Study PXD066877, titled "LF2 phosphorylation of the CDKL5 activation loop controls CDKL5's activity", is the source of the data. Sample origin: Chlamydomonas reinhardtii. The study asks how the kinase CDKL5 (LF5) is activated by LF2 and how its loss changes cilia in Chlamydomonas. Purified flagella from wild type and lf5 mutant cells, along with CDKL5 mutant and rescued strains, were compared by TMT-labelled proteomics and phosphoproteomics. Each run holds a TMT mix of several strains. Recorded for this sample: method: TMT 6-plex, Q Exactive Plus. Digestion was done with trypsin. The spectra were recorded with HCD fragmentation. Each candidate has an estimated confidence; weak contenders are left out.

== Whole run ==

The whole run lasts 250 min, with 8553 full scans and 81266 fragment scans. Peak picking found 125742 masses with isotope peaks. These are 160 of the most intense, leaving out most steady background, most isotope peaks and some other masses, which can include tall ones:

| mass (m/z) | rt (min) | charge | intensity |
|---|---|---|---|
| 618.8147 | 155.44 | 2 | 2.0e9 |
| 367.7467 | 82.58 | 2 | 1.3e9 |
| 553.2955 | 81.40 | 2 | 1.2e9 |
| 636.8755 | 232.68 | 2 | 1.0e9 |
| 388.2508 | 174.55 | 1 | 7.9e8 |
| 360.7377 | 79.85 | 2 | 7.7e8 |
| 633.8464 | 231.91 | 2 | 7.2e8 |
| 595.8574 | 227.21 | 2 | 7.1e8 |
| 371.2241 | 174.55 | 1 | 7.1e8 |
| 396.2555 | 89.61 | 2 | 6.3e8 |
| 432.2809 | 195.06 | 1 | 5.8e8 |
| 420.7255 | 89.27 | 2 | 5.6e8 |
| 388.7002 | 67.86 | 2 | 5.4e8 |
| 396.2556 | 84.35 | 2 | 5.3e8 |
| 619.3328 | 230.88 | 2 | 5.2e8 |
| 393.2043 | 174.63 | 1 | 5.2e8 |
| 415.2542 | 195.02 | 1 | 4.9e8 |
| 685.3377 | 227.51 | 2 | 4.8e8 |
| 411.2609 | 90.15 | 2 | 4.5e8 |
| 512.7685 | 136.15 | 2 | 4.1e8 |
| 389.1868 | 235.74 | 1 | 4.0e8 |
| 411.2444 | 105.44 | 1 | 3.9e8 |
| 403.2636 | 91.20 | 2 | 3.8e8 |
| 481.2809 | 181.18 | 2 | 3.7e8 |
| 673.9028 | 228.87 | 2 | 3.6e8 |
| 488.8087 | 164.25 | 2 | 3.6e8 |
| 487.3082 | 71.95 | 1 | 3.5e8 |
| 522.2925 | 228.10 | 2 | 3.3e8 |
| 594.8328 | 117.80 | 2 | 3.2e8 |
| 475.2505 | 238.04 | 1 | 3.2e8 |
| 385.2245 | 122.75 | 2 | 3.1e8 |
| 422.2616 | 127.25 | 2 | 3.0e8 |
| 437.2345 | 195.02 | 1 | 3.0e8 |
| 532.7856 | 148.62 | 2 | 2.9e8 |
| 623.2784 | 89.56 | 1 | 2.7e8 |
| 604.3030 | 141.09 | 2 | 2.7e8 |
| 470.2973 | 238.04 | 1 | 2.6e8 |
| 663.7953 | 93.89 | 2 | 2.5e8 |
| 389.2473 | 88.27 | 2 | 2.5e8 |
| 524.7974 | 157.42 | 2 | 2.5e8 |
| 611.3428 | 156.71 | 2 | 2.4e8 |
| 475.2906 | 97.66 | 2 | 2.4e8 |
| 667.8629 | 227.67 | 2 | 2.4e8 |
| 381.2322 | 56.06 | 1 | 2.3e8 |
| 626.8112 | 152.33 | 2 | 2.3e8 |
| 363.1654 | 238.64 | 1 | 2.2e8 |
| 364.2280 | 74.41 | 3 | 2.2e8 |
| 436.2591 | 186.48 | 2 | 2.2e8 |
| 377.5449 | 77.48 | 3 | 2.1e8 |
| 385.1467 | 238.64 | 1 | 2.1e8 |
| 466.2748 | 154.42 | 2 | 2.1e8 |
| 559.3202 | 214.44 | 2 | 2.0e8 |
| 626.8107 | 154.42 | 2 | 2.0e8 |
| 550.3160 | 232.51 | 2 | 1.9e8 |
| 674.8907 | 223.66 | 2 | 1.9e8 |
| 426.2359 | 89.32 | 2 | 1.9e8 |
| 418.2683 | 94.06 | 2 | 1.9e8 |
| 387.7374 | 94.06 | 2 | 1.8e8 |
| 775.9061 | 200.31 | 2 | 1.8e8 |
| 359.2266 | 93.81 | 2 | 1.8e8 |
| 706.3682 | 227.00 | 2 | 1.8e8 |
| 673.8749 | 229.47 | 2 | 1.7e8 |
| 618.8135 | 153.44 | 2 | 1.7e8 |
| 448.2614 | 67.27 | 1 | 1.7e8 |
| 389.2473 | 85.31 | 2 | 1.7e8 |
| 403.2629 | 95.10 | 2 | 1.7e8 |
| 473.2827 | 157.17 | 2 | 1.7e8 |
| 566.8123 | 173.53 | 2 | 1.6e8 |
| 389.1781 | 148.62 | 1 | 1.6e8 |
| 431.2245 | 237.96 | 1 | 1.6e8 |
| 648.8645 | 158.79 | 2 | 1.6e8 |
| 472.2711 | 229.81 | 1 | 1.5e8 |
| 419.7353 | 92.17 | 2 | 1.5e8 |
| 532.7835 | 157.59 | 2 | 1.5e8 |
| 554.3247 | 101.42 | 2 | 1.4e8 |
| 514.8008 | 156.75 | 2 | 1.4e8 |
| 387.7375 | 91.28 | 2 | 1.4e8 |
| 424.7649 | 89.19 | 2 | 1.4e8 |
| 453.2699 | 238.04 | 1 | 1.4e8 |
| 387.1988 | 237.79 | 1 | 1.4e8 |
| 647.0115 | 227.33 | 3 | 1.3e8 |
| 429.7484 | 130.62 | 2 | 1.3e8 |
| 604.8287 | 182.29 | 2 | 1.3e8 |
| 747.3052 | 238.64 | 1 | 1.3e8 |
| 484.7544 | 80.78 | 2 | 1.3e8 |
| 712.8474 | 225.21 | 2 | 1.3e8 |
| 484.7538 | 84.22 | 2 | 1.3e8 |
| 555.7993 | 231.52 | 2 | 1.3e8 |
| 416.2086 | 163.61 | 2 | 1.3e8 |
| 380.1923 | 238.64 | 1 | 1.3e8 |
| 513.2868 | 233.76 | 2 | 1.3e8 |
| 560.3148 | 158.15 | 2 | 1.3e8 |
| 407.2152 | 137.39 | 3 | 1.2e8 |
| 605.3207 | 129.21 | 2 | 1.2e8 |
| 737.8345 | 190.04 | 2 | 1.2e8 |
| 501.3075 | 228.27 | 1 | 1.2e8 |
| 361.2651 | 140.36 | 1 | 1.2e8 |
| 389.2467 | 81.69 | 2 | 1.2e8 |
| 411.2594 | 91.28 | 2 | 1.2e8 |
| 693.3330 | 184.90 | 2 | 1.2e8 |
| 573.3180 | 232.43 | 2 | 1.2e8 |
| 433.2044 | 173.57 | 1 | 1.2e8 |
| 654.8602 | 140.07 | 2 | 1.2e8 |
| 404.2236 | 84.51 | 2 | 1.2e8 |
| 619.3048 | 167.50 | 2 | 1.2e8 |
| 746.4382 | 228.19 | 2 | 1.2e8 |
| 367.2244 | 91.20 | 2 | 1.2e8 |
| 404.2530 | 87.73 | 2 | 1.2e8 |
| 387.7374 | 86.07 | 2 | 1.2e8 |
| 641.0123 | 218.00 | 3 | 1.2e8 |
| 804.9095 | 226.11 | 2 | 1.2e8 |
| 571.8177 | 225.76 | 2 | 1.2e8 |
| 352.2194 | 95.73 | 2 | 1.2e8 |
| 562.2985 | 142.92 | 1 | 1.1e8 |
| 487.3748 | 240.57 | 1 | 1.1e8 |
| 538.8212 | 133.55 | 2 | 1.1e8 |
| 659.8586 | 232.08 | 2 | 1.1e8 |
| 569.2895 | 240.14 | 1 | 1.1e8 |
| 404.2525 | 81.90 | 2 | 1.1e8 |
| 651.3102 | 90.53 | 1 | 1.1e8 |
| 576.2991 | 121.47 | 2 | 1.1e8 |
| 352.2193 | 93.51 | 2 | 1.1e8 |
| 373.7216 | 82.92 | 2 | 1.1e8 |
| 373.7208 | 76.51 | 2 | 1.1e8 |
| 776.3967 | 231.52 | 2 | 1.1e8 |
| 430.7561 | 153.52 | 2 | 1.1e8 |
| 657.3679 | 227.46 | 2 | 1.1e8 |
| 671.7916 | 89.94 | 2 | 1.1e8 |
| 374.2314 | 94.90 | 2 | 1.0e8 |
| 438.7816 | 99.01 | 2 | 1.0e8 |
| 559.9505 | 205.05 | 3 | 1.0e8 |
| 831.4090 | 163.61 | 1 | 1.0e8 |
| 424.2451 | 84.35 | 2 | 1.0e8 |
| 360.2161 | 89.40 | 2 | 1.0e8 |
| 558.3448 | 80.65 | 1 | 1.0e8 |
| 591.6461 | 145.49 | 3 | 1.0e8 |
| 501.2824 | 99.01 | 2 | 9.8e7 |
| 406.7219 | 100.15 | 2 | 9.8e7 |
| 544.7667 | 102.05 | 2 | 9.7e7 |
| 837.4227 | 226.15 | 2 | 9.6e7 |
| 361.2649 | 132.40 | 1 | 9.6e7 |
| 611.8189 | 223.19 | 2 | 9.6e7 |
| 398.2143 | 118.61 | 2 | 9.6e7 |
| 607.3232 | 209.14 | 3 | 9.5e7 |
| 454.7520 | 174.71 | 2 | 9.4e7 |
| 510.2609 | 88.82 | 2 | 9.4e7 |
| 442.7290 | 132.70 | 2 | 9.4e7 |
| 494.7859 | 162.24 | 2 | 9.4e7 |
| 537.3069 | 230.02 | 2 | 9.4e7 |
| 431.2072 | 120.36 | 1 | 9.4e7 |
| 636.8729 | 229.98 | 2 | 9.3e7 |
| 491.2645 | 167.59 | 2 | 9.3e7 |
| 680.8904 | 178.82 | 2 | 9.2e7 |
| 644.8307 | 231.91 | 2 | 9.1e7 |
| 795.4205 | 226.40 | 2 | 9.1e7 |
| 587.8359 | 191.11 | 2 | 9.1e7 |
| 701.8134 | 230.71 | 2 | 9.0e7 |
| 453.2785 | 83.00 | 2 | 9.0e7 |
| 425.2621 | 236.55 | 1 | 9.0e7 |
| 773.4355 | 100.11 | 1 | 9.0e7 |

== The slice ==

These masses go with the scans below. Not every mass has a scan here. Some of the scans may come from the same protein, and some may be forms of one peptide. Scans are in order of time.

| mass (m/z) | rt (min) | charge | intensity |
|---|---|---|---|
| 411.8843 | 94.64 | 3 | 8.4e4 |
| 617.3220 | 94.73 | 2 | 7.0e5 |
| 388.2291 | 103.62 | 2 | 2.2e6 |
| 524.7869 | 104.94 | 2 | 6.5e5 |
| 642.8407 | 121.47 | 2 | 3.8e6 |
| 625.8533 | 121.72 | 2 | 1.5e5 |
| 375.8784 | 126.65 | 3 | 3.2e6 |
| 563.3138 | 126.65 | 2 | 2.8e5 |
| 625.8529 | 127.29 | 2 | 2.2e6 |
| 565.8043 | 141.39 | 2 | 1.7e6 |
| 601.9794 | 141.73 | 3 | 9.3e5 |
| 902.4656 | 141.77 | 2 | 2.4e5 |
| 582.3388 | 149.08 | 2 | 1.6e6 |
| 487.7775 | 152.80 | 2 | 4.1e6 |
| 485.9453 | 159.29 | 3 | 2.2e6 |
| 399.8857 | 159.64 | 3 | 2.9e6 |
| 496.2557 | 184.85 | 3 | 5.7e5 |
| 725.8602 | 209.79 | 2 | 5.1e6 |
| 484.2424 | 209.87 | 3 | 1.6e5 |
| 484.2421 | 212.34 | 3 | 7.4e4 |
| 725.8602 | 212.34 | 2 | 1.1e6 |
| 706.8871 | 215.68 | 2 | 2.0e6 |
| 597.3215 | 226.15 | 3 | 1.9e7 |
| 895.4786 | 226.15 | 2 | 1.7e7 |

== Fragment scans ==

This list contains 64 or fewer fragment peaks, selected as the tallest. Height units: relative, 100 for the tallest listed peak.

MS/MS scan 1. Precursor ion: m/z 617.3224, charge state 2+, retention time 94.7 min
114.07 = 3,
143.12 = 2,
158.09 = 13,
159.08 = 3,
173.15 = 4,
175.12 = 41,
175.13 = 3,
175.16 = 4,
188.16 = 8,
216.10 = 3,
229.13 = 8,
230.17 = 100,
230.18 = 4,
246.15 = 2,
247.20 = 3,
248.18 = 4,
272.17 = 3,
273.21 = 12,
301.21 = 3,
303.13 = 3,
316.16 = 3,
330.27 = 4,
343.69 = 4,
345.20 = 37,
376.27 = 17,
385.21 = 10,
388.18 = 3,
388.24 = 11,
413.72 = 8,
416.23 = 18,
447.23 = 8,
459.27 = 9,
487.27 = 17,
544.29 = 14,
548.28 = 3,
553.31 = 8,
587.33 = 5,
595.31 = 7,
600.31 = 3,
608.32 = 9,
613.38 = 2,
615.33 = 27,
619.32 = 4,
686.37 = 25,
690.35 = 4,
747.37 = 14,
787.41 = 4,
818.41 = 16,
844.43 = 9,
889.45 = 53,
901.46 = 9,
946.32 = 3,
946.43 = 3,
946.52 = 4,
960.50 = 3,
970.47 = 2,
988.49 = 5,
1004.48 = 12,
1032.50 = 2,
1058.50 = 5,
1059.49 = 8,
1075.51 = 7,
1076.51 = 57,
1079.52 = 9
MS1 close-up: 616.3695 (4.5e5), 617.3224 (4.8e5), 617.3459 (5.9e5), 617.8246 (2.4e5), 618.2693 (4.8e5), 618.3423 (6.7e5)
Ions assigned: 175.12 is y1+, 246.15 is y2+, 447.23 is y5+, 548.28 is y6+, 619.32 is y7+, 690.35 is y8+, 747.37 is y9+, 818.41 is y10+, 889.45 is y11+, 345.20 is b1+, 416.23 is b2+, 487.27 is b3+, 544.29 is b4+, 615.33 is b5+, 686.37 is b6+, 787.41 is b7+, 844.43 is b8+, 901.46 is b9+, 988.49 is b10+, 158.09 is y1-NH3+, 229.13 is y2-NH3+, 316.16 is y3-NH3+, 970.47 is b10-H2O+, 388.24 is a2+, 459.27 is a3+, 587.33 is a5+, 960.50 is a10+, 608.32 is p-H2O++, 159.08 is internal TG, 216.10 is internal TGG, 303.13 is internal TGGS, 230.17 is whole tag
Peptide call: (+229.16)-DAAGAATGGSAR (very high, 99%)

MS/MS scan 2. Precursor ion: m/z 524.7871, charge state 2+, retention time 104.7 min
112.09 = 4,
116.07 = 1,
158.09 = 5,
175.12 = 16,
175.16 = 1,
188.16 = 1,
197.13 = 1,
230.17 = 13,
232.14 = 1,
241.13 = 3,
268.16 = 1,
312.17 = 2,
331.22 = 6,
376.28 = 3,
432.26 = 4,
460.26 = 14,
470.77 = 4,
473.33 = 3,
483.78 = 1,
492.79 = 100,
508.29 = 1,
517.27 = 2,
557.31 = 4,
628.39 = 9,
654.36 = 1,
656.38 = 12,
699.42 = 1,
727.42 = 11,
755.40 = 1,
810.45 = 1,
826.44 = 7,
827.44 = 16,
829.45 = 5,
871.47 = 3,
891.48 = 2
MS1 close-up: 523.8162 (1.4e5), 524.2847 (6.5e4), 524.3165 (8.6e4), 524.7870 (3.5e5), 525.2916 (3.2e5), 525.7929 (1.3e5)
Ions assigned: 175.12 is y1+, 331.22 is b1+, 460.26 is b2+, 557.31 is b3+, 656.38 is b4+, 727.42 is b5+, 158.09 is y1-NH3+, 654.36 is y6-CH4SO+, 810.45 is b6-CH4SO+, 432.26 is a2+, 628.39 is a4+, 699.42 is a5+, 492.79 is p-CH4SO++, 268.16 is internal PVA, 112.09 is imm R-NH3, 230.17 is whole tag
Peptide call: (+229.16)-TEPVAM(+15.99)R (high, 90%)

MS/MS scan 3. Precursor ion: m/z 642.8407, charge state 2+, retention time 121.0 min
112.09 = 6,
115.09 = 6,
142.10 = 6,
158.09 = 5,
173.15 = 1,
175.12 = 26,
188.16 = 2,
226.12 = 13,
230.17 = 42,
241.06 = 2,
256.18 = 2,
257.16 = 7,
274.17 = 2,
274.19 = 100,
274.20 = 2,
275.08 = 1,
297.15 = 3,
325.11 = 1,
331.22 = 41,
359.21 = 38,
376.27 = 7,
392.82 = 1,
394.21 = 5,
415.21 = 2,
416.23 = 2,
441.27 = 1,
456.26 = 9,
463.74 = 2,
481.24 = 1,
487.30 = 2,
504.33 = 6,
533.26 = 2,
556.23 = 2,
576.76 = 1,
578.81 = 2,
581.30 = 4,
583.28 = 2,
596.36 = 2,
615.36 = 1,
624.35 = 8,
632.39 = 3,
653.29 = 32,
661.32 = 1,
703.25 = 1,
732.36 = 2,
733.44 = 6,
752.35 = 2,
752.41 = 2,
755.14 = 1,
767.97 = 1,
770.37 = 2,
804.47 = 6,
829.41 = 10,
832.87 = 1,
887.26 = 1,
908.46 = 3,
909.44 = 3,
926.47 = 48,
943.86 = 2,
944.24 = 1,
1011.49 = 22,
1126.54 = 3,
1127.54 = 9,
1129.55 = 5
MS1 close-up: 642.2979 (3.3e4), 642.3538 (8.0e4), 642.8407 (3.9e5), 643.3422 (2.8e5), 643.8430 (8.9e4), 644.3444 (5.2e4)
Ions assigned: 175.12 is y1+, 274.19 is y2+, 533.26 is y5+, 661.32 is y6+, 732.36 is y7+, 829.41 is y8+, 415.21 is y8++, 926.47 is y9+, 463.74 is y9++, 359.21 is b1+, 456.26 is b2+, 624.35 is b4+, 752.41 is b5+, 1011.49 is b8+, 158.09 is y1-NH3+, 256.18 is y2-H2O+, 257.16 is y2-NH3+, 908.46 is y9-H2O+, 909.44 is y9-NH3+, 331.22 is a1+, 596.36 is a4+, 297.15 is internal PAQ, 394.21 is internal PPAQ, 481.24 is internal PPAQS, 556.23 is internal PAQSGD, 112.09 is imm R-NH3, 230.17 is whole tag
Peptide call: (+229.16)-EPPAQSGDVR (very high, 99%)

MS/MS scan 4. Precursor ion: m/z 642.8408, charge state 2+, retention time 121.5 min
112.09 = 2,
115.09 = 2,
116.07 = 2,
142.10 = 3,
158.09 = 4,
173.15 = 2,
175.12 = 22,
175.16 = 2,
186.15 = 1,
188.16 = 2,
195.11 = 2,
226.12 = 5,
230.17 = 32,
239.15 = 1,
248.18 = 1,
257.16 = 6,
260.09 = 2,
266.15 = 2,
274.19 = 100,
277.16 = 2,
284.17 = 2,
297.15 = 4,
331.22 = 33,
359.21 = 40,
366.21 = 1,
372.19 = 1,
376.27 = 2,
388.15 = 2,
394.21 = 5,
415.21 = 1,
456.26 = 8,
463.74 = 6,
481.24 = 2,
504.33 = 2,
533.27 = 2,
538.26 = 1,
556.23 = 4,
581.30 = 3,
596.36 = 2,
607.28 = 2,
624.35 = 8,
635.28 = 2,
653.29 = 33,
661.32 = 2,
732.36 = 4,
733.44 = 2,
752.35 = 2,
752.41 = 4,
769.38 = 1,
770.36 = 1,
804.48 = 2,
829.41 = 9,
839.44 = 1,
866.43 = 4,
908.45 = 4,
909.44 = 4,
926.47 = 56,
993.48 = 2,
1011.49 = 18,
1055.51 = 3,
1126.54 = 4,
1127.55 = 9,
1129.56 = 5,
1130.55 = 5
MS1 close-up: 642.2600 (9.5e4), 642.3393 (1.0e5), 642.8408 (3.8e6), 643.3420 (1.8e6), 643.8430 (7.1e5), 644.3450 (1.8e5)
The same precursor as scan 3. Recurring here: scan 3's y2+, y5+, y6+, y7+, y8+, y8++, y9+ and y9++.
Ions assigned: 175.12 is y1+, 274.19 is y2+, 533.27 is y5+, 661.32 is y6+, 732.36 is y7+, 829.41 is y8+, 415.21 is y8++, 926.47 is y9+, 463.74 is y9++, 359.21 is b1+, 456.26 is b2+, 624.35 is b4+, 752.41 is b5+, 839.44 is b6+, 1011.49 is b8+, 158.09 is y1-NH3+, 257.16 is y2-NH3+, 372.19 is y3-NH3+, 908.45 is y9-H2O+, 909.44 is y9-NH3+, 993.48 is b8-H2O+, 331.22 is a1+, 596.36 is a4+, 195.11 is internal PP, 260.09 is internal SGD, 266.15 is internal PPA, 297.15 is internal PAQ, 388.15 is internal QSGD, 394.21 is internal PPAQ, 481.24 is internal PPAQS, 538.26 is internal PPAQSG, 556.23 is internal PAQSGD, 112.09 is imm R-NH3, 230.17 is whole tag
Peptide call: (+229.16)-EPPAQSGDVR (very high, 99%)

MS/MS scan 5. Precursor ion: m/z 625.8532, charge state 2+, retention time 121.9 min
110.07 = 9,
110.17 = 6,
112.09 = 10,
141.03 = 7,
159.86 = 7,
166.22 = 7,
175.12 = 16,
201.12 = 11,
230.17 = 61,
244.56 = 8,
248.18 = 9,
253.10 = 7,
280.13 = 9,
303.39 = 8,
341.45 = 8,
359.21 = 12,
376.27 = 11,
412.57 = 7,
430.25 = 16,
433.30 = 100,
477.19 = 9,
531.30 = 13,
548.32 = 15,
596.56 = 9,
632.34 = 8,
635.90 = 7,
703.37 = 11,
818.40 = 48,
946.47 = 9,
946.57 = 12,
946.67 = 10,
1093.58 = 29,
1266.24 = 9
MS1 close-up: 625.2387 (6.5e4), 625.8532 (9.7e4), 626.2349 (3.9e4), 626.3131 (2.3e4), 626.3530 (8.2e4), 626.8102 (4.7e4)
Ions assigned: 376.27 is y1+, 433.30 is y2+, 548.32 is y3+, 359.21 is b1+, 430.25 is b2+, 531.30 is b3+, 632.34 is b4+, 703.37 is b5+, 818.40 is b6+, 230.17 is whole tag
Peptide call: (+229.16)-EATTADGK(+229.16) (very high, 99%)

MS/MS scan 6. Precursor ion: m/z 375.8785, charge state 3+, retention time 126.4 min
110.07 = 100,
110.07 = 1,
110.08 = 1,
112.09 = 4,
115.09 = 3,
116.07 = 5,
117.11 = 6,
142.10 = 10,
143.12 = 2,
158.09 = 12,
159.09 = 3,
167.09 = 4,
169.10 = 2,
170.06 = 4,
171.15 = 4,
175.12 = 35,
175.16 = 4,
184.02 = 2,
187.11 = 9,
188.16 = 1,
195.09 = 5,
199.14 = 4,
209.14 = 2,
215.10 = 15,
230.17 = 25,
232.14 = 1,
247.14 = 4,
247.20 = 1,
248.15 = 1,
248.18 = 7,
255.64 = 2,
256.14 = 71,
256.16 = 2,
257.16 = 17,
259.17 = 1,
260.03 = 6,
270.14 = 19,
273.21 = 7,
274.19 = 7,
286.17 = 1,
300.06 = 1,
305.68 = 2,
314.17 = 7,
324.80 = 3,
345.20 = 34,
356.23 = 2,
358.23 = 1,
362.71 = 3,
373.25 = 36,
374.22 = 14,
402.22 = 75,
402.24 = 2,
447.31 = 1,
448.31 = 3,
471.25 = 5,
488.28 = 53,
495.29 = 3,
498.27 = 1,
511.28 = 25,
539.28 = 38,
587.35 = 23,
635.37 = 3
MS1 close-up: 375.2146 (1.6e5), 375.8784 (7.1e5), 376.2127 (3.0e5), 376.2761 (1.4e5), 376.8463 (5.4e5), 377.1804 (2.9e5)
Ions assigned: 175.12 is y1+, 274.19 is y2+, 373.25 is y3+, 488.28 is y4+, 587.35 is y5+, 362.71 is y6++, 345.20 is b1+, 402.22 is b2+, 539.28 is b3+, 270.14 is b3++, 158.09 is y1-NH3+, 257.16 is y2-NH3+, 356.23 is y3-NH3+, 471.25 is y4-NH3+, 374.22 is a2+, 511.28 is a3+, 167.09 is internal GH-CO, 171.15 is internal VV-CO, 187.11 is internal VD-CO, 195.09 is internal GH, 199.14 is internal VV, 215.10 is internal VD, 314.17 is internal VDV, 110.07 is imm H, 112.09 is imm R-NH3, 230.17 is whole tag
Peptide call: (+229.16)-N(+0.98)GHVDVVR (very high, 99%)

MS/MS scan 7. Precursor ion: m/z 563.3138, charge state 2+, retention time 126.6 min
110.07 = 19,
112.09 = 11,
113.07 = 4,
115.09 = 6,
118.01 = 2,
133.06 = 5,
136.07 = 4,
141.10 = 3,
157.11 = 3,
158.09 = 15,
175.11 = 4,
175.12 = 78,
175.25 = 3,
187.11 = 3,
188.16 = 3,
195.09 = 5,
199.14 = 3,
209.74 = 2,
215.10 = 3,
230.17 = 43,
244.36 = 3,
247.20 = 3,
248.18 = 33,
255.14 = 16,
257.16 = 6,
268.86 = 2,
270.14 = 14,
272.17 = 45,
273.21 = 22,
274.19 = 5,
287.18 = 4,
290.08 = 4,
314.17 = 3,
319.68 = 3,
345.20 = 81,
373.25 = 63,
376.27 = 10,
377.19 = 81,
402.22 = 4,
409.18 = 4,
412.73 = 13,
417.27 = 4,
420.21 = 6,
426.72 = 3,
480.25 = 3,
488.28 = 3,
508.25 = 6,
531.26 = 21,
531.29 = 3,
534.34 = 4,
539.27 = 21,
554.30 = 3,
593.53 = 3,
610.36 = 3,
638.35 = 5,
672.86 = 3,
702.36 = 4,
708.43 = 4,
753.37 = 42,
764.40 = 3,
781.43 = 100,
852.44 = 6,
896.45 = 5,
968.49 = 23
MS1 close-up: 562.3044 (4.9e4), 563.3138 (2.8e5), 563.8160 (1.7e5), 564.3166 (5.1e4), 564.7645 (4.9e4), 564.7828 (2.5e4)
The same neutral mass as scan 6, in a different charge state and at about the same time. Recurring here: that scan's b1+, b2+, b3+, y1+, y2+, y3+ and y4+.
Ions assigned: 175.12 is y1+, 274.19 is y2+, 373.25 is y3+, 488.28 is y4+, 781.43 is y7+, 345.20 is b1+, 402.22 is b2+, 539.27 is b3+, 638.35 is b4+, 319.68 is b4++, 753.37 is b5+, 377.19 is b5++, 852.44 is b6+, 426.72 is b6++, 157.11 is y1-H2O+, 158.09 is y1-NH3+, 257.16 is y2-NH3+, 764.40 is y7-NH3+, 554.30 is p-H2O++, 187.11 is internal VD-CO, 195.09 is internal GH, 199.14 is internal VV, 215.10 is internal VD, 314.17 is internal VDV, 409.18 is internal GHVD, 110.07 is imm H, 112.09 is imm R-NH3, 230.17 is whole tag
Peptide call: (+229.16)-N(+0.98)GHVDVVR (very high, 99%)

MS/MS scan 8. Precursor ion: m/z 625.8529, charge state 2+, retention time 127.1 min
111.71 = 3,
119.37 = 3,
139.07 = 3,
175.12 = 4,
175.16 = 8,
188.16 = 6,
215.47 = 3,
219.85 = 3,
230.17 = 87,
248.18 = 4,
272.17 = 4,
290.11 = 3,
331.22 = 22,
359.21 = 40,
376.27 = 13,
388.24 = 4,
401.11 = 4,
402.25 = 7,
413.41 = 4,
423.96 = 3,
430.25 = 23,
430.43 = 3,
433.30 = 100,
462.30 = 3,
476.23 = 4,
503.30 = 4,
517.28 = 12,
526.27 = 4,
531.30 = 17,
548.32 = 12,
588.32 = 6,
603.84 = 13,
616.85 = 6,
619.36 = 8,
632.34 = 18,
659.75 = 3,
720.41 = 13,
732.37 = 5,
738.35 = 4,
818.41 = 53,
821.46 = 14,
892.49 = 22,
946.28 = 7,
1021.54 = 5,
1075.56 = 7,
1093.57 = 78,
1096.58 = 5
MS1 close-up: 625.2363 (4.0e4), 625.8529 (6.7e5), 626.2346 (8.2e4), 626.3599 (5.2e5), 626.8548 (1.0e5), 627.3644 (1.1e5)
Same precursor as scan 5, but 5 min later. Recurring here: scan 5's b1+, b2+, b3+, b4+, b6+, y1+, y2+ and y3+.
Ions assigned: 376.27 is y1+, 433.30 is y2+, 548.32 is y3+, 619.36 is y4+, 720.41 is y5+, 821.46 is y6+, 892.49 is y7+, 359.21 is b1+, 430.25 is b2+, 531.30 is b3+, 632.34 is b4+, 818.41 is b6+, 331.22 is a1+, 402.25 is a2+, 503.30 is a3+, 616.85 is p-H2O++, 230.17 is whole tag
Peptide call: (+229.16)-EATTADGK(+229.16) (very high, 99%)

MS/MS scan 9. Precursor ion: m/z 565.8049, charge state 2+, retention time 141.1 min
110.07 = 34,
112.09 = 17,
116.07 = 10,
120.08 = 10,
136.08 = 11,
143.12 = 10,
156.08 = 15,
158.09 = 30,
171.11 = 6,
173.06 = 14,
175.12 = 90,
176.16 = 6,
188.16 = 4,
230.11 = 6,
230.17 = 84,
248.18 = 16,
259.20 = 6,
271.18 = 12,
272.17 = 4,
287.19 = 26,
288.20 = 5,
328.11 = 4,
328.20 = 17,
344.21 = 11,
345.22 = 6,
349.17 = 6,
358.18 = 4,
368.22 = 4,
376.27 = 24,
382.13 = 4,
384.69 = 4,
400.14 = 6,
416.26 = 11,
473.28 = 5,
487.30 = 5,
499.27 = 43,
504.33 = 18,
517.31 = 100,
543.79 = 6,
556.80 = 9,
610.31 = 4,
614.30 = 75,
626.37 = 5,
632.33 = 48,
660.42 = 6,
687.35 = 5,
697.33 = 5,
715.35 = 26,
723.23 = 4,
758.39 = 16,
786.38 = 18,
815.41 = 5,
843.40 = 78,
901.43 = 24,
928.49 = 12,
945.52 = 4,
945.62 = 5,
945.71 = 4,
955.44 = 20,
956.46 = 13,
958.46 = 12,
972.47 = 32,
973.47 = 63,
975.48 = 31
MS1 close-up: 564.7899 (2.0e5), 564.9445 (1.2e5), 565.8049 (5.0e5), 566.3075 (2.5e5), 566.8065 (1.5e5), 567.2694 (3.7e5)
Ions assigned: 175.12 is y1+, 288.20 is y2+, 345.22 is y3+, 416.26 is y4+, 517.31 is y5+, 632.33 is y6+, 287.19 is b1+, 499.27 is b3+, 614.30 is b4+, 715.35 is b5+, 786.38 is b6+, 843.40 is b7+, 158.09 is y1-NH3+, 271.18 is y2-NH3+, 328.20 is y3-NH3+, 697.33 is b5-H2O+, 259.20 is a1+, 687.35 is a5+, 758.39 is a6+, 815.41 is a7+, 556.80 is p-H2O++, 143.12 is internal GI-CO, 171.11 is internal GI, 230.11 is internal TAG, 328.11 is internal PDD, 112.09 is imm R-NH3, 230.17 is whole tag
Peptide call: (+229.16)-GPDDTAGIR (very high, 99%)

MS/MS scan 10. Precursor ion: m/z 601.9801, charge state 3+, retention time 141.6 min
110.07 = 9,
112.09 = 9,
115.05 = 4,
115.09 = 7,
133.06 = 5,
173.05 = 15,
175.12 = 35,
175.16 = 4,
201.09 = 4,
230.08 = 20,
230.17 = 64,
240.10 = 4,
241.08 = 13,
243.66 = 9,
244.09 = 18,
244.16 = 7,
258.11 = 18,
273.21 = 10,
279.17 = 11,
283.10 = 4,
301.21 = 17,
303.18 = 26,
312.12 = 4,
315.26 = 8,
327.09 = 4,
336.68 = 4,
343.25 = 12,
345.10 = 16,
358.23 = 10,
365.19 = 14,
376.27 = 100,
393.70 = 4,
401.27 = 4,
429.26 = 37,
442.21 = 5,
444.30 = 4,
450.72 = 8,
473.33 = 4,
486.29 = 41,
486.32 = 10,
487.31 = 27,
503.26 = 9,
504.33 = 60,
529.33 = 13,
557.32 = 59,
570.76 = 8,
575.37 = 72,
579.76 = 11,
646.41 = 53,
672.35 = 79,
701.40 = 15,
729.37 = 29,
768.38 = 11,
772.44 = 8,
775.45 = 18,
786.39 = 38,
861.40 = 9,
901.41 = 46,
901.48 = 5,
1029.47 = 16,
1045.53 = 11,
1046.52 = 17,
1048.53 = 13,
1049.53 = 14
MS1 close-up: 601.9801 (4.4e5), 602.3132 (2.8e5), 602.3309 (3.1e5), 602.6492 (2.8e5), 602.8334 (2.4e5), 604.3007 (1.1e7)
Ions assigned: 376.27 is y1+, 504.33 is y2+, 575.37 is y3+, 646.41 is y4+, 775.45 is y5+, 301.21 is b1+, 358.23 is b2+, 429.26 is b3+, 486.29 is b4+, 557.32 is b5+, 672.35 is b6+, 729.37 is b7+, 786.39 is b8+, 901.41 is b9+, 1029.47 is b10+, 486.32 is y2-H2O+, 487.31 is y2-NH3+, 244.16 is y2-NH3++, 768.38 is b8-H2O+, 273.21 is a1+, 401.27 is a3+, 529.33 is a5+, 115.05 is internal GG, 173.05 is internal DG, 201.09 is internal EA, 230.08 is internal DGG, 240.10 is internal QE-H2O, 244.09 is internal DQ, 258.11 is internal QE, 345.10 is internal DGGD, 230.17 is whole tag
Peptide call: (+229.16)-AGAGADGGDQEAAQK(+229.16) (very high, 99%)
Probably mixed in: (+229.16)-LTQEAEQR (2+, m/z 602.33): 175.12 is y1+, 303.18 is y2+, 444.30 is b2+, 503.26 is y4+, 701.40 is b4+, 772.44 is b5+, 861.40 is y7+, 901.48 is b6+

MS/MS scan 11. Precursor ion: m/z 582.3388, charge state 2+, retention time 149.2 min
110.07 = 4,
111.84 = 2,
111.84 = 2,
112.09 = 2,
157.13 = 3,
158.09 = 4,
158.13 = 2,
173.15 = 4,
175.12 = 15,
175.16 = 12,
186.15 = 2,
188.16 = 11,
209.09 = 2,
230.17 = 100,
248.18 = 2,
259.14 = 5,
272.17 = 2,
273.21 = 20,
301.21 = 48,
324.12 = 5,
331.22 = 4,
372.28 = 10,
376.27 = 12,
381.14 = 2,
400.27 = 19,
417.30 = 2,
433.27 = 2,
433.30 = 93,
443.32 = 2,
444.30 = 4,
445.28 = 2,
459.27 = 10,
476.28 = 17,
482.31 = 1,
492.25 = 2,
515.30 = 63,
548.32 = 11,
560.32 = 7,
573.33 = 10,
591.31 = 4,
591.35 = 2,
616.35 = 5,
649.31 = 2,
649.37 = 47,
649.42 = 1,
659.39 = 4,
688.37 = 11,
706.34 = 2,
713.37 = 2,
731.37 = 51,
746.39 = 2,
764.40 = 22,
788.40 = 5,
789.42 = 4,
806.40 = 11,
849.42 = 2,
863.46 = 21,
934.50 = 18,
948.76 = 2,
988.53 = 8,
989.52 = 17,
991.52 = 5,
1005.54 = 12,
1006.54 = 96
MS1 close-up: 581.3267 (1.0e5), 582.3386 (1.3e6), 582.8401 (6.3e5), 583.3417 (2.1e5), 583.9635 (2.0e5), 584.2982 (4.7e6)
Ions assigned: 376.27 is y1+, 433.30 is y2+, 548.32 is y3+, 649.37 is y4+, 764.40 is y5+, 863.46 is y6+, 301.21 is b1+, 400.27 is b2+, 515.30 is b3+, 616.35 is b4+, 731.37 is b5+, 788.40 is b6+, 746.39 is y5-H2O+, 713.37 is b5-H2O+, 273.21 is a1+, 372.28 is a2+, 573.33 is p-H2O++, 230.17 is whole tag
Peptide call: (+229.16)-AVDTDGK(+229.16) (very high, 99%)

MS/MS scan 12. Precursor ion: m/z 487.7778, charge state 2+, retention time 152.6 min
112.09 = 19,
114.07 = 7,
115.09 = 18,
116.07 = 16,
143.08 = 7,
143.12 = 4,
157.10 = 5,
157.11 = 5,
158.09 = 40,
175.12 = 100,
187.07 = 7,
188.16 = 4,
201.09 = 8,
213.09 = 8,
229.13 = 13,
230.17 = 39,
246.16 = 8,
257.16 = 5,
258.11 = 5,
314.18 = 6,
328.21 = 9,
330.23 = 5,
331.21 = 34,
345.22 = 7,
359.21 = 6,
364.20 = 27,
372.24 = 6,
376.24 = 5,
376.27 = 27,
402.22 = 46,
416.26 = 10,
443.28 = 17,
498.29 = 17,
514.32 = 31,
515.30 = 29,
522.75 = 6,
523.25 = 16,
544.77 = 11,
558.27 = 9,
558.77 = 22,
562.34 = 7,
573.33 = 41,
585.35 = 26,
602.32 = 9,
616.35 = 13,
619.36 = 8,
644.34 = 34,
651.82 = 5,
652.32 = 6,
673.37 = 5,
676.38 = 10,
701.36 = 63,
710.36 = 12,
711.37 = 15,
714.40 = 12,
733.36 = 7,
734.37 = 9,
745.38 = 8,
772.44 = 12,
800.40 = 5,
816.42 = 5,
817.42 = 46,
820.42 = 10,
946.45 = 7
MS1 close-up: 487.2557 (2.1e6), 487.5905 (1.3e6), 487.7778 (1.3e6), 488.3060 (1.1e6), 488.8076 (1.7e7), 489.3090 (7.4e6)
Ions assigned: 175.12 is y1+, 331.21 is y3+, 573.33 is y5+, 402.22 is b2+, 515.30 is b3+, 644.34 is b4+, 701.36 is b5+, 157.11 is y1-H2O+, 158.09 is y1-NH3+, 257.16 is y2-NH3+, 314.18 is y3-NH3+, 616.35 is a4+, 673.37 is a5+, 112.09 is imm R-NH3, 230.17 is whole tag
Peptide call: (+229.16)-GDLEGVR (low, 55%)
Probably mixed in: (+229.16)-ERPDMDAAVAR (3+, m/z 487.26): 246.16 is y2+, 345.22 is y3+, 416.26 is y4+, 602.32 is y6+, 733.36 is y7+

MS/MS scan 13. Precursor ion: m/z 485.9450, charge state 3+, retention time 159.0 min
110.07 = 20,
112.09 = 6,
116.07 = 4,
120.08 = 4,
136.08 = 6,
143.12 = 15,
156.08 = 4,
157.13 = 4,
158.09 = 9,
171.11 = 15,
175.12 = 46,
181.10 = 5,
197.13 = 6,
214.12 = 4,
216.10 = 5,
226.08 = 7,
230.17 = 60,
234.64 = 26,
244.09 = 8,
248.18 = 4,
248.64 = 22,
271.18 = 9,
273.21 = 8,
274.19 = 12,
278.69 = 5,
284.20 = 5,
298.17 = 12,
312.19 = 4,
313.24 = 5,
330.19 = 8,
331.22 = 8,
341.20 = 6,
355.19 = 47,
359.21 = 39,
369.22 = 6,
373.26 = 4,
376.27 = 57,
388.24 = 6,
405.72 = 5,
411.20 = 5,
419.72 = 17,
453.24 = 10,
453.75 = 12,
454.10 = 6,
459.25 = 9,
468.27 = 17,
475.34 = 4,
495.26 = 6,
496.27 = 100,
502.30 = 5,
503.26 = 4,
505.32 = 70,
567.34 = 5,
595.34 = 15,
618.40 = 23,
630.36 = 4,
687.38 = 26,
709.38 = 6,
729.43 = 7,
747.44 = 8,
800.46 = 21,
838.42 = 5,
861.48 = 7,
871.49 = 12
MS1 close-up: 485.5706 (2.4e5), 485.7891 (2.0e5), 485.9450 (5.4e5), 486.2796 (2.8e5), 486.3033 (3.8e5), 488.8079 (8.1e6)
Ions assigned: 376.27 is y1+, 505.32 is y2+, 618.40 is y3+, 747.44 is y4+, 861.48 is y5+, 359.21 is b1+, 496.27 is b2+, 248.64 is b2++, 595.34 is b3+, 298.17 is b3++, 709.38 is b4+, 355.19 is b4++, 838.42 is b5+, 419.72 is b5++, 729.43 is y4-H2O+, 411.20 is b5-NH3++, 331.22 is a1+, 468.27 is a2+, 567.34 is a3+, 214.12 is internal VN, 216.10 is internal NE-CO, 226.08 is internal NE-H2O, 244.09 is internal NE, 110.07 is imm H, 230.17 is whole tag
Peptide call: (+229.16)-EHVNEIEK(+229.16) (very high, 99%)

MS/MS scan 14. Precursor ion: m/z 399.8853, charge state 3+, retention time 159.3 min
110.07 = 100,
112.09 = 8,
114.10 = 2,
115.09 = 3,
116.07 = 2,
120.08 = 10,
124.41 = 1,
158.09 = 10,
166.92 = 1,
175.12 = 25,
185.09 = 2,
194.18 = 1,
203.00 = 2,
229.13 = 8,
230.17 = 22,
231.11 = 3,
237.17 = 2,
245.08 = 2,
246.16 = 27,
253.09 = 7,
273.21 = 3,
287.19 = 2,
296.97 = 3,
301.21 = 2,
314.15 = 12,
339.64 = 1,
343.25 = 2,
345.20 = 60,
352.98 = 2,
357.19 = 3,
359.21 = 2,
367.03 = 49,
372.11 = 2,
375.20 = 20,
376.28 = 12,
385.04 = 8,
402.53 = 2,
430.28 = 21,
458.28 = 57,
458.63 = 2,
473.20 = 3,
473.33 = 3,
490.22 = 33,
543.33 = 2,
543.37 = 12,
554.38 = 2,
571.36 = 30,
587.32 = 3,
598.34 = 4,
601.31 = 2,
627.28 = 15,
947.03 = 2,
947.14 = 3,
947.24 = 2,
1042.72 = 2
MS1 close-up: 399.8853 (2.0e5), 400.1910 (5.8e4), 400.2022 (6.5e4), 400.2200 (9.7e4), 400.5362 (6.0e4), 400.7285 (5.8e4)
Ions assigned: 175.12 is y1+, 246.16 is y2+, 375.20 is y3+, 490.22 is y4+, 627.28 is y5+, 314.15 is y5++, 345.20 is b1+, 458.28 is b2+, 571.36 is b3+, 158.09 is y1-NH3+, 229.13 is y2-NH3+, 357.19 is y3-H2O+, 473.20 is y4-NH3+, 430.28 is a2+, 543.37 is a3+, 245.08 is internal DE, 253.09 is internal HD, 110.07 is imm H, 112.09 is imm R-NH3, 230.17 is whole tag
Peptide call: (+229.16)-DLLHDEAR (very high, 99%)

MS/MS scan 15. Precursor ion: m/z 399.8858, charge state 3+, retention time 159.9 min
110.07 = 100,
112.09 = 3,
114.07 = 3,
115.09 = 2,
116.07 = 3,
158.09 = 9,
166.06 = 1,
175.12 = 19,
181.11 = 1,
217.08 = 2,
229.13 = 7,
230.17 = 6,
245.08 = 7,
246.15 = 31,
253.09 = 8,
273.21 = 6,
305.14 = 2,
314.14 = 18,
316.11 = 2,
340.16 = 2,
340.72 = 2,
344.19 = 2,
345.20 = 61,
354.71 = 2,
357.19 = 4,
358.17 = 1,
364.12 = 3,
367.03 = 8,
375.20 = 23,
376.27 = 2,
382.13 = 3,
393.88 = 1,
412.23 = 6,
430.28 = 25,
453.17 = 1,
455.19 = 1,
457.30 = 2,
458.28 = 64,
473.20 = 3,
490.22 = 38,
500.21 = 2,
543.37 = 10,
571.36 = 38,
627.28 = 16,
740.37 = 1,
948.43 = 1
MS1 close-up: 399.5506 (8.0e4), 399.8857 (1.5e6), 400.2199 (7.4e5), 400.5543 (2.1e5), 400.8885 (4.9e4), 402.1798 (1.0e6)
The same precursor as scan 14. Recurring here: scan 14's b2+, b3+, y1+, y2+, y3+, y4+, y5+ and y5++.
Ions assigned: 175.12 is y1+, 246.15 is y2+, 375.20 is y3+, 490.22 is y4+, 627.28 is y5+, 314.14 is y5++, 740.37 is y6+, 345.20 is b1+, 458.28 is b2+, 571.36 is b3+, 354.71 is b4++, 412.23 is b5++, 158.09 is y1-NH3+, 229.13 is y2-NH3+, 357.19 is y3-H2O+, 358.17 is y3-NH3+, 473.20 is y4-NH3+, 305.14 is y5-H2O++, 430.28 is a2+, 543.37 is a3+, 393.88 is p-H2O+++, 217.08 is internal DE-CO, 245.08 is internal DE, 253.09 is internal HD, 316.11 is internal DEA, 364.12 is internal HDE-H2O, 382.13 is internal HDE, 453.17 is internal HDEA, 110.07 is imm H, 112.09 is imm R-NH3, 230.17 is whole tag
Peptide call: (+229.16)-DLLHDEAR (very high, 99%)

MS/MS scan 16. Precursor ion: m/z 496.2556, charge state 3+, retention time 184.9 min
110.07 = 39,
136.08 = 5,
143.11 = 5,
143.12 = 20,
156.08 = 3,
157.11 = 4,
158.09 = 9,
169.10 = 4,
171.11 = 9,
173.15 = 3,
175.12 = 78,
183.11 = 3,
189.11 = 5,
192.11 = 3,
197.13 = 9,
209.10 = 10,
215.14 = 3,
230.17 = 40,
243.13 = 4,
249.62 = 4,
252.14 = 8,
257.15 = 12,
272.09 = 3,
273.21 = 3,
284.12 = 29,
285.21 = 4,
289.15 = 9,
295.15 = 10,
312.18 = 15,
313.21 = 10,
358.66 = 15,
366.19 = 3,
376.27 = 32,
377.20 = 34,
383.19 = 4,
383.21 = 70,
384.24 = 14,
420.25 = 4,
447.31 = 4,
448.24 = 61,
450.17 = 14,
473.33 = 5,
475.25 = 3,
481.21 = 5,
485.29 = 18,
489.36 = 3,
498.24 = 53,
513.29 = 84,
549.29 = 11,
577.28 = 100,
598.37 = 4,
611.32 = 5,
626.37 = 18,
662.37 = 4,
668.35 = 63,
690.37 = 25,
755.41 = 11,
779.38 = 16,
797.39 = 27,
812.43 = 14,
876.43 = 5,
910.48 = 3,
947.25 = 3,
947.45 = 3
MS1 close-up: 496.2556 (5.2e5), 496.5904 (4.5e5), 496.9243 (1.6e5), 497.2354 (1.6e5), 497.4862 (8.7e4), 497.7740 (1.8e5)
Ions assigned: 175.12 is y1+, 312.18 is y2+, 383.21 is y3+, 192.11 is y3++, 498.24 is y4+, 249.62 is y4++, 611.32 is y5+, 668.35 is y6+, 797.39 is y7+, 910.48 is y8+, 377.20 is b1+, 448.24 is b2+, 577.28 is b3+, 690.37 is b4+, 876.43 is b6+, 157.11 is y1-H2O+, 158.09 is y1-NH3+, 295.15 is y2-NH3+, 366.19 is y3-NH3+, 481.21 is y4-NH3+, 779.38 is y7-H2O+, 384.24 is b2-CH4SO+, 513.29 is b3-CH4SO+, 626.37 is b4-CH4SO+, 755.41 is b5-CH4SO+, 812.43 is b6-CH4SO+, 420.25 is a2+, 549.29 is a3+, 662.37 is a4+, 143.12 is internal GL-CO, 171.11 is internal GL, 209.10 is internal AH, 215.14 is internal EI-CO, 243.13 is internal EI, 110.07 is imm H, 230.17 is whole tag
Peptide call: (+229.16)-M(+15.99)AEIEGLDAHR (very high, 99%)

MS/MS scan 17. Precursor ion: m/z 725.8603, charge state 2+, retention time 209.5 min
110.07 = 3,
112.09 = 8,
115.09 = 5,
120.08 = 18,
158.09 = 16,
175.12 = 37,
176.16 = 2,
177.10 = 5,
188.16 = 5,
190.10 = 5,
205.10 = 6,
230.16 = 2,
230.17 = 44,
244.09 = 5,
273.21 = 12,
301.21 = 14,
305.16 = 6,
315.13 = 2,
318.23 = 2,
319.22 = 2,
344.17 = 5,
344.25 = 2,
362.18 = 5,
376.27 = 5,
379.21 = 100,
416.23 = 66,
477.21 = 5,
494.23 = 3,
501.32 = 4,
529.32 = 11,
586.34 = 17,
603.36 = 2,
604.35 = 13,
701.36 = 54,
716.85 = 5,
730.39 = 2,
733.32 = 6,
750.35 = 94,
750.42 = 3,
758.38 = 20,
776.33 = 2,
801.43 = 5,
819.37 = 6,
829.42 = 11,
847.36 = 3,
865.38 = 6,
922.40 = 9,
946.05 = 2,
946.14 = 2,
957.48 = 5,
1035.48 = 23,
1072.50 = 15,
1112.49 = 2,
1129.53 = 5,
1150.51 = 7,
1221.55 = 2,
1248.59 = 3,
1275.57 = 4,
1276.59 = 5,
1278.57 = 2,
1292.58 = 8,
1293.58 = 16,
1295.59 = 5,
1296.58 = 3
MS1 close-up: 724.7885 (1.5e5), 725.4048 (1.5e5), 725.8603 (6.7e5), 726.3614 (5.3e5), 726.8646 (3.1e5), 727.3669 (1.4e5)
Ions assigned: 175.12 is y1+, 379.21 is y3+, 494.23 is y4+, 750.35 is y7+, 865.38 is y8+, 922.40 is y9+, 1035.48 is y10+, 1150.51 is y11+, 301.21 is b1+, 416.23 is b2+, 529.32 is b3+, 586.34 is b4+, 701.36 is b5+, 758.38 is b6+, 829.42 is b7+, 957.48 is b8+, 1072.50 is b9+, 1129.53 is b10+, 1276.59 is b11+, 158.09 is y1-NH3+, 305.16 is y2-NH3+, 362.18 is y3-NH3+, 477.21 is y4-NH3+, 733.32 is y7-NH3+, 847.36 is y8-H2O+, 1112.49 is b10-NH3+, 273.21 is a1+, 501.32 is a3+, 730.39 is a6+, 801.43 is a7+, 1248.59 is a11+, 716.85 is p-H2O++, 177.10 is internal GF-CO, 205.10 is internal GF, 244.09 is internal QD, 315.13 is internal AQD, 112.09 is imm R-NH3, 120.08 is imm F, 230.17 is whole tag
Peptide call: (+229.16)-ADLGN(+0.98)GAQDGFR (very high, 99%)

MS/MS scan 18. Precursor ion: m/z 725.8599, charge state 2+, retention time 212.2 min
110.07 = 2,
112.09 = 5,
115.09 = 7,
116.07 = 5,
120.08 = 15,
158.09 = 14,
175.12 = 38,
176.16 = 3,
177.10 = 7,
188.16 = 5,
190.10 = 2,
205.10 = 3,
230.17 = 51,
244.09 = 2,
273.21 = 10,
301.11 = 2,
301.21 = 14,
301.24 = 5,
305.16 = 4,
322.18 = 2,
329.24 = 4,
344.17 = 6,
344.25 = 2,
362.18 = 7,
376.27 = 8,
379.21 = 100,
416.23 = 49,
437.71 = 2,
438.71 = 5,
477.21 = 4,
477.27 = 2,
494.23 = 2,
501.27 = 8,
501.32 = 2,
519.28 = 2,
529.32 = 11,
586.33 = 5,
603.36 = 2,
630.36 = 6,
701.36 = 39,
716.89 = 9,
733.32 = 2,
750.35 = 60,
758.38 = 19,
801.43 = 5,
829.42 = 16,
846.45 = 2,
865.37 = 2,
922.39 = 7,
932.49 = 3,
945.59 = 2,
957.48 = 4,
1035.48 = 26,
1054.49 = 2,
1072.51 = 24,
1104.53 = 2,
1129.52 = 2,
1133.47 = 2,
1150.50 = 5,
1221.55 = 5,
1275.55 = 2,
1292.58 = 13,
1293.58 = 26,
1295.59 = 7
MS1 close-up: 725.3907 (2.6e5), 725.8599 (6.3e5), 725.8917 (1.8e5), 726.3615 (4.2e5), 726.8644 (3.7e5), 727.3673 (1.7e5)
The same precursor as scan 17, but 3 min later. The peaks in common include scan 17's y1+, y3+, y4+, y7+, y8+, y9+, y10+ and y11+.
Ions assigned: 175.12 is y1+, 322.18 is y2+, 379.21 is y3+, 494.23 is y4+, 750.35 is y7+, 865.37 is y8+, 922.39 is y9+, 1035.48 is y10+, 1150.50 is y11+, 301.21 is b1+, 416.23 is b2+, 529.32 is b3+, 586.33 is b4+, 701.36 is b5+, 758.38 is b6+, 829.42 is b7+, 957.48 is b8+, 1072.51 is b9+, 1129.52 is b10+, 158.09 is y1-NH3+, 305.16 is y2-NH3+, 362.18 is y3-NH3+, 477.21 is y4-NH3+, 733.32 is y7-NH3+, 1133.47 is y11-NH3+, 1054.49 is b9-H2O+, 273.21 is a1+, 501.32 is a3+, 801.43 is a7+, 177.10 is internal GF-CO, 205.10 is internal GF, 244.09 is internal QD, 301.11 is internal QDG, 112.09 is imm R-NH3, 120.08 is imm F, 230.17 is whole tag
Peptide call: (+229.16)-ADLGN(+0.98)GAQDGFR (very high, 99%)

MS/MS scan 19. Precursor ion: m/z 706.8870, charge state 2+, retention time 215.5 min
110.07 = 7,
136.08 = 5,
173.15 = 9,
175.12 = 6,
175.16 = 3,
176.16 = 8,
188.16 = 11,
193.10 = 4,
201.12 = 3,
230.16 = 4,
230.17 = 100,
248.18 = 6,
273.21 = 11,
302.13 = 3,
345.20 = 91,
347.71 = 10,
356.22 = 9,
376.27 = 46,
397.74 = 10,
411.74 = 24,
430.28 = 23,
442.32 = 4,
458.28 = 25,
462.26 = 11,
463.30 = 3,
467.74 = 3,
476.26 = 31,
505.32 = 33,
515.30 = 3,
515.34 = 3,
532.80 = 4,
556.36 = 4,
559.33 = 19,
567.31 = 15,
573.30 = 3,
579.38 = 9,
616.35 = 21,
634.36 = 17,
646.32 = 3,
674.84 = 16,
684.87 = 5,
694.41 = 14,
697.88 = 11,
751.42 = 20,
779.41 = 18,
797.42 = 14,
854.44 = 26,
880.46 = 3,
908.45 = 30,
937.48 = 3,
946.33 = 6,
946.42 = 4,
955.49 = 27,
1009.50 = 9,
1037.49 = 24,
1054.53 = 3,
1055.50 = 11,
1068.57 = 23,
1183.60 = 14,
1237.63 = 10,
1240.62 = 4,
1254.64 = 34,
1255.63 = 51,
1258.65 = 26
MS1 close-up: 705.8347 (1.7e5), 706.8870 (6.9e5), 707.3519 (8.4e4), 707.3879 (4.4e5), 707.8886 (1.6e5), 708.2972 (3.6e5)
Ions assigned: 376.27 is y1+, 505.32 is y2+, 634.36 is y3+, 797.42 is y4+, 854.44 is y5+, 955.49 is y6+, 1068.57 is y7+, 345.20 is b1+, 458.28 is b2+, 559.33 is b3+, 616.35 is b4+, 779.41 is b5+, 908.45 is b6+, 1037.49 is b7+, 937.48 is y6-H2O+, 430.28 is a2+, 751.42 is a5+, 880.46 is a6+, 1009.50 is a7+, 697.88 is p-H2O++, 136.08 is imm Y, 230.17 is whole tag
Peptide call: (+229.16)-DITGYEEK(+229.16) (very high, 99%)

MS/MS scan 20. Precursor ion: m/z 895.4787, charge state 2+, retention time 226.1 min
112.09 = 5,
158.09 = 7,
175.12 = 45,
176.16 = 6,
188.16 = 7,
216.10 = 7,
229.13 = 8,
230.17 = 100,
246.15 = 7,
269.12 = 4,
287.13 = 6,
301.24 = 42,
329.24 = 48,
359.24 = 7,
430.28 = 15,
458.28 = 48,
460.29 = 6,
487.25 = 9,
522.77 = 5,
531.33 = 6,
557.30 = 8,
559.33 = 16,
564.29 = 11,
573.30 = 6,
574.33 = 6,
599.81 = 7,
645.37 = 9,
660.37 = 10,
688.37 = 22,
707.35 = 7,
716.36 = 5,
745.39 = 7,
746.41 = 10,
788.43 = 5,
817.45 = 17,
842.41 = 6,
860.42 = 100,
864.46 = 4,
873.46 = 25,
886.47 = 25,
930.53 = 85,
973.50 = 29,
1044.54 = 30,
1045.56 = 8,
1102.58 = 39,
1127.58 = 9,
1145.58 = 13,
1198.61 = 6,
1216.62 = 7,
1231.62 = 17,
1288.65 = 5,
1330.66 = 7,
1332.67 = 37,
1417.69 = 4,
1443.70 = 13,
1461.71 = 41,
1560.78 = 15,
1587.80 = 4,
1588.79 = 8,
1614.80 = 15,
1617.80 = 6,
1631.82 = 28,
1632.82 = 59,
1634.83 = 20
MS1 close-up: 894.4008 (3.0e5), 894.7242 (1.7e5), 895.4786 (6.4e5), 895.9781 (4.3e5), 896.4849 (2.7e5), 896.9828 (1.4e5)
Ions assigned: 175.12 is y1+, 246.15 is y2+, 359.24 is y3+, 460.29 is y4+, 574.33 is y5+, 645.37 is y6+, 746.41 is y7+, 817.45 is y8+, 930.53 is y9+, 1045.56 is y10+, 1102.58 is y11+, 1231.62 is y12+, 1332.67 is y13+, 1461.71 is y14+, 329.24 is b1+, 458.28 is b2+, 559.33 is b3+, 688.37 is b4+, 745.39 is b5+, 860.42 is b6+, 973.50 is b7+, 1044.54 is b8+, 1145.58 is b9+, 1216.62 is b10+, 1330.66 is b11+, 158.09 is y1-NH3+, 229.13 is y2-NH3+, 557.30 is y5-NH3+, 1443.70 is y14-H2O+, 842.41 is b6-H2O+, 1127.58 is b9-H2O+, 1198.61 is b10-H2O+, 301.24 is a1+, 430.28 is a2+, 531.33 is a3+, 660.37 is a4+, 886.47 is p-H2O++, 216.10 is internal NT, 269.12 is internal TAN-H2O, 287.13 is internal TAN, 112.09 is imm R-NH3, 230.17 is whole tag
Peptide call: (+229.16)-VETEGDIATANTLAR (very high, 99%)

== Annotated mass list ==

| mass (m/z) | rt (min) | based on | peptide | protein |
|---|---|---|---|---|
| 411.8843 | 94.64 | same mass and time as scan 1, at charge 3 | (+229.16)-DAAGAATGGSAR | Heterokaryon incompatibility domain-containing protein (A0A2K3DS71) |
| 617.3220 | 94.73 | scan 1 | (+229.16)-DAAGAATGGSAR | Heterokaryon incompatibility domain-containing protein (A0A2K3DS71) |
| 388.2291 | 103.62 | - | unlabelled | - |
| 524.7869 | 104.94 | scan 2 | (+229.16)-TEPVAM(+15.99)R | Glucose-6-phosphate isomerase (A8IE23) |
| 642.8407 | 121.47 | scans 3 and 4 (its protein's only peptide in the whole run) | (+229.16)-EPPAQSGDVR | Uncharacterized protein (A8HXJ7) (rests on one peptide) |
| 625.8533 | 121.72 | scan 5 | (+229.16)-EATTADGK(+229.16) | Heterokaryon incompatibility domain-containing protein (A0A2K3DS71) |
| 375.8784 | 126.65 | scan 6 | (+229.16)-N(+0.98)GHVDVVR | Heterokaryon incompatibility domain-containing protein (A0A2K3DS71) |
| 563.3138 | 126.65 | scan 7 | (+229.16)-N(+0.98)GHVDVVR | Heterokaryon incompatibility domain-containing protein (A0A2K3DS71) |
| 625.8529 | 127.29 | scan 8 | (+229.16)-EATTADGK(+229.16) | Heterokaryon incompatibility domain-containing protein (A0A2K3DS71) |
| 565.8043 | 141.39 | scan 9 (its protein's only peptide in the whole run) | (+229.16)-GPDDTAGIR | Methionine aminopeptidase (A8J1Z0) (rests on one peptide) |
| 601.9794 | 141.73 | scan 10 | (+229.16)-AGAGADGGDQEAAQK(+229.16) | Heterokaryon incompatibility domain-containing protein (A0A2K3DS71) |
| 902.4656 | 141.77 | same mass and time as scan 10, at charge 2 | (+229.16)-AGAGADGGDQEAAQK(+229.16) | Heterokaryon incompatibility domain-containing protein (A0A2K3DS71) |
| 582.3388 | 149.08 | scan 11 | (+229.16)-AVDTDGK(+229.16) | Heterokaryon incompatibility domain-containing protein (A0A2K3DS71) |
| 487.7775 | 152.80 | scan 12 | (+229.16)-GDLEGVR (uncertain) | Heterokaryon incompatibility domain-containing protein (A0A2K3DS71), if the peptide is right |
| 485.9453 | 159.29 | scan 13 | (+229.16)-EHVNEIEK(+229.16) | Glucose-6-phosphate isomerase (A8IE23) |
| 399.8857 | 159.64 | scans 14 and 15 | (+229.16)-DLLHDEAR | Glucose-6-phosphate isomerase (A8IE23) |
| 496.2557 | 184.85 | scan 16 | (+229.16)-M(+15.99)AEIEGLDAHR | Histidinol dehydrogenase, chloroplastic (A0A2K3E0A8) |
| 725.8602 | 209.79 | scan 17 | (+229.16)-ADLGN(+0.98)GAQDGFR | ribose-phosphate diphosphokinase (A0A2K3DD97) |
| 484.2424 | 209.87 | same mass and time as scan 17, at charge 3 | (+229.16)-ADLGN(+0.98)GAQDGFR | ribose-phosphate diphosphokinase (A0A2K3DD97) |
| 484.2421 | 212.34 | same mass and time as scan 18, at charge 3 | (+229.16)-ADLGN(+0.98)GAQDGFR | ribose-phosphate diphosphokinase (A0A2K3DD97) |
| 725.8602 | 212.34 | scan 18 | (+229.16)-ADLGN(+0.98)GAQDGFR | ribose-phosphate diphosphokinase (A0A2K3DD97) |
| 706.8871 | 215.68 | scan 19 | (+229.16)-DITGYEEK(+229.16) | CR019 protein (Q84X78) |
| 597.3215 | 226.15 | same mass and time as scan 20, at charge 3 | (+229.16)-VETEGDIATANTLAR | ribose-phosphate diphosphokinase (A0A2K3DD97) |
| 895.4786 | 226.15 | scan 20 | (+229.16)-VETEGDIATANTLAR | ribose-phosphate diphosphokinase (A0A2K3DD97) |

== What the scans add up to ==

- Scans 1, 5, 6, 7, 8, 10 and 11: 5 peptides of Heterokaryon incompatibility domain-containing protein (CHLRE_05g245500v5, A0A2K3DS71). These scans cover residues 303-314, 1104-1111, 1149-1163, 1650-1656 and 2088-2095 of its 2150 residues. Scan 12 may belong here too.
- Scans 2, 13, 14 and 15: 3 peptides of Glucose-6-phosphate isomerase (CHLRE_03g175400v5, A8IE23). These scans cover residues 86-93, 98-105 and 238-244 of its 646 residues.
- Scans 17, 18 and 20: 2 peptides of ribose-phosphate diphosphokinase (CHLRE_09g394550v5, A0A2K3DD97). These scans cover residues 133-147 and 301-312 of its 348 residues.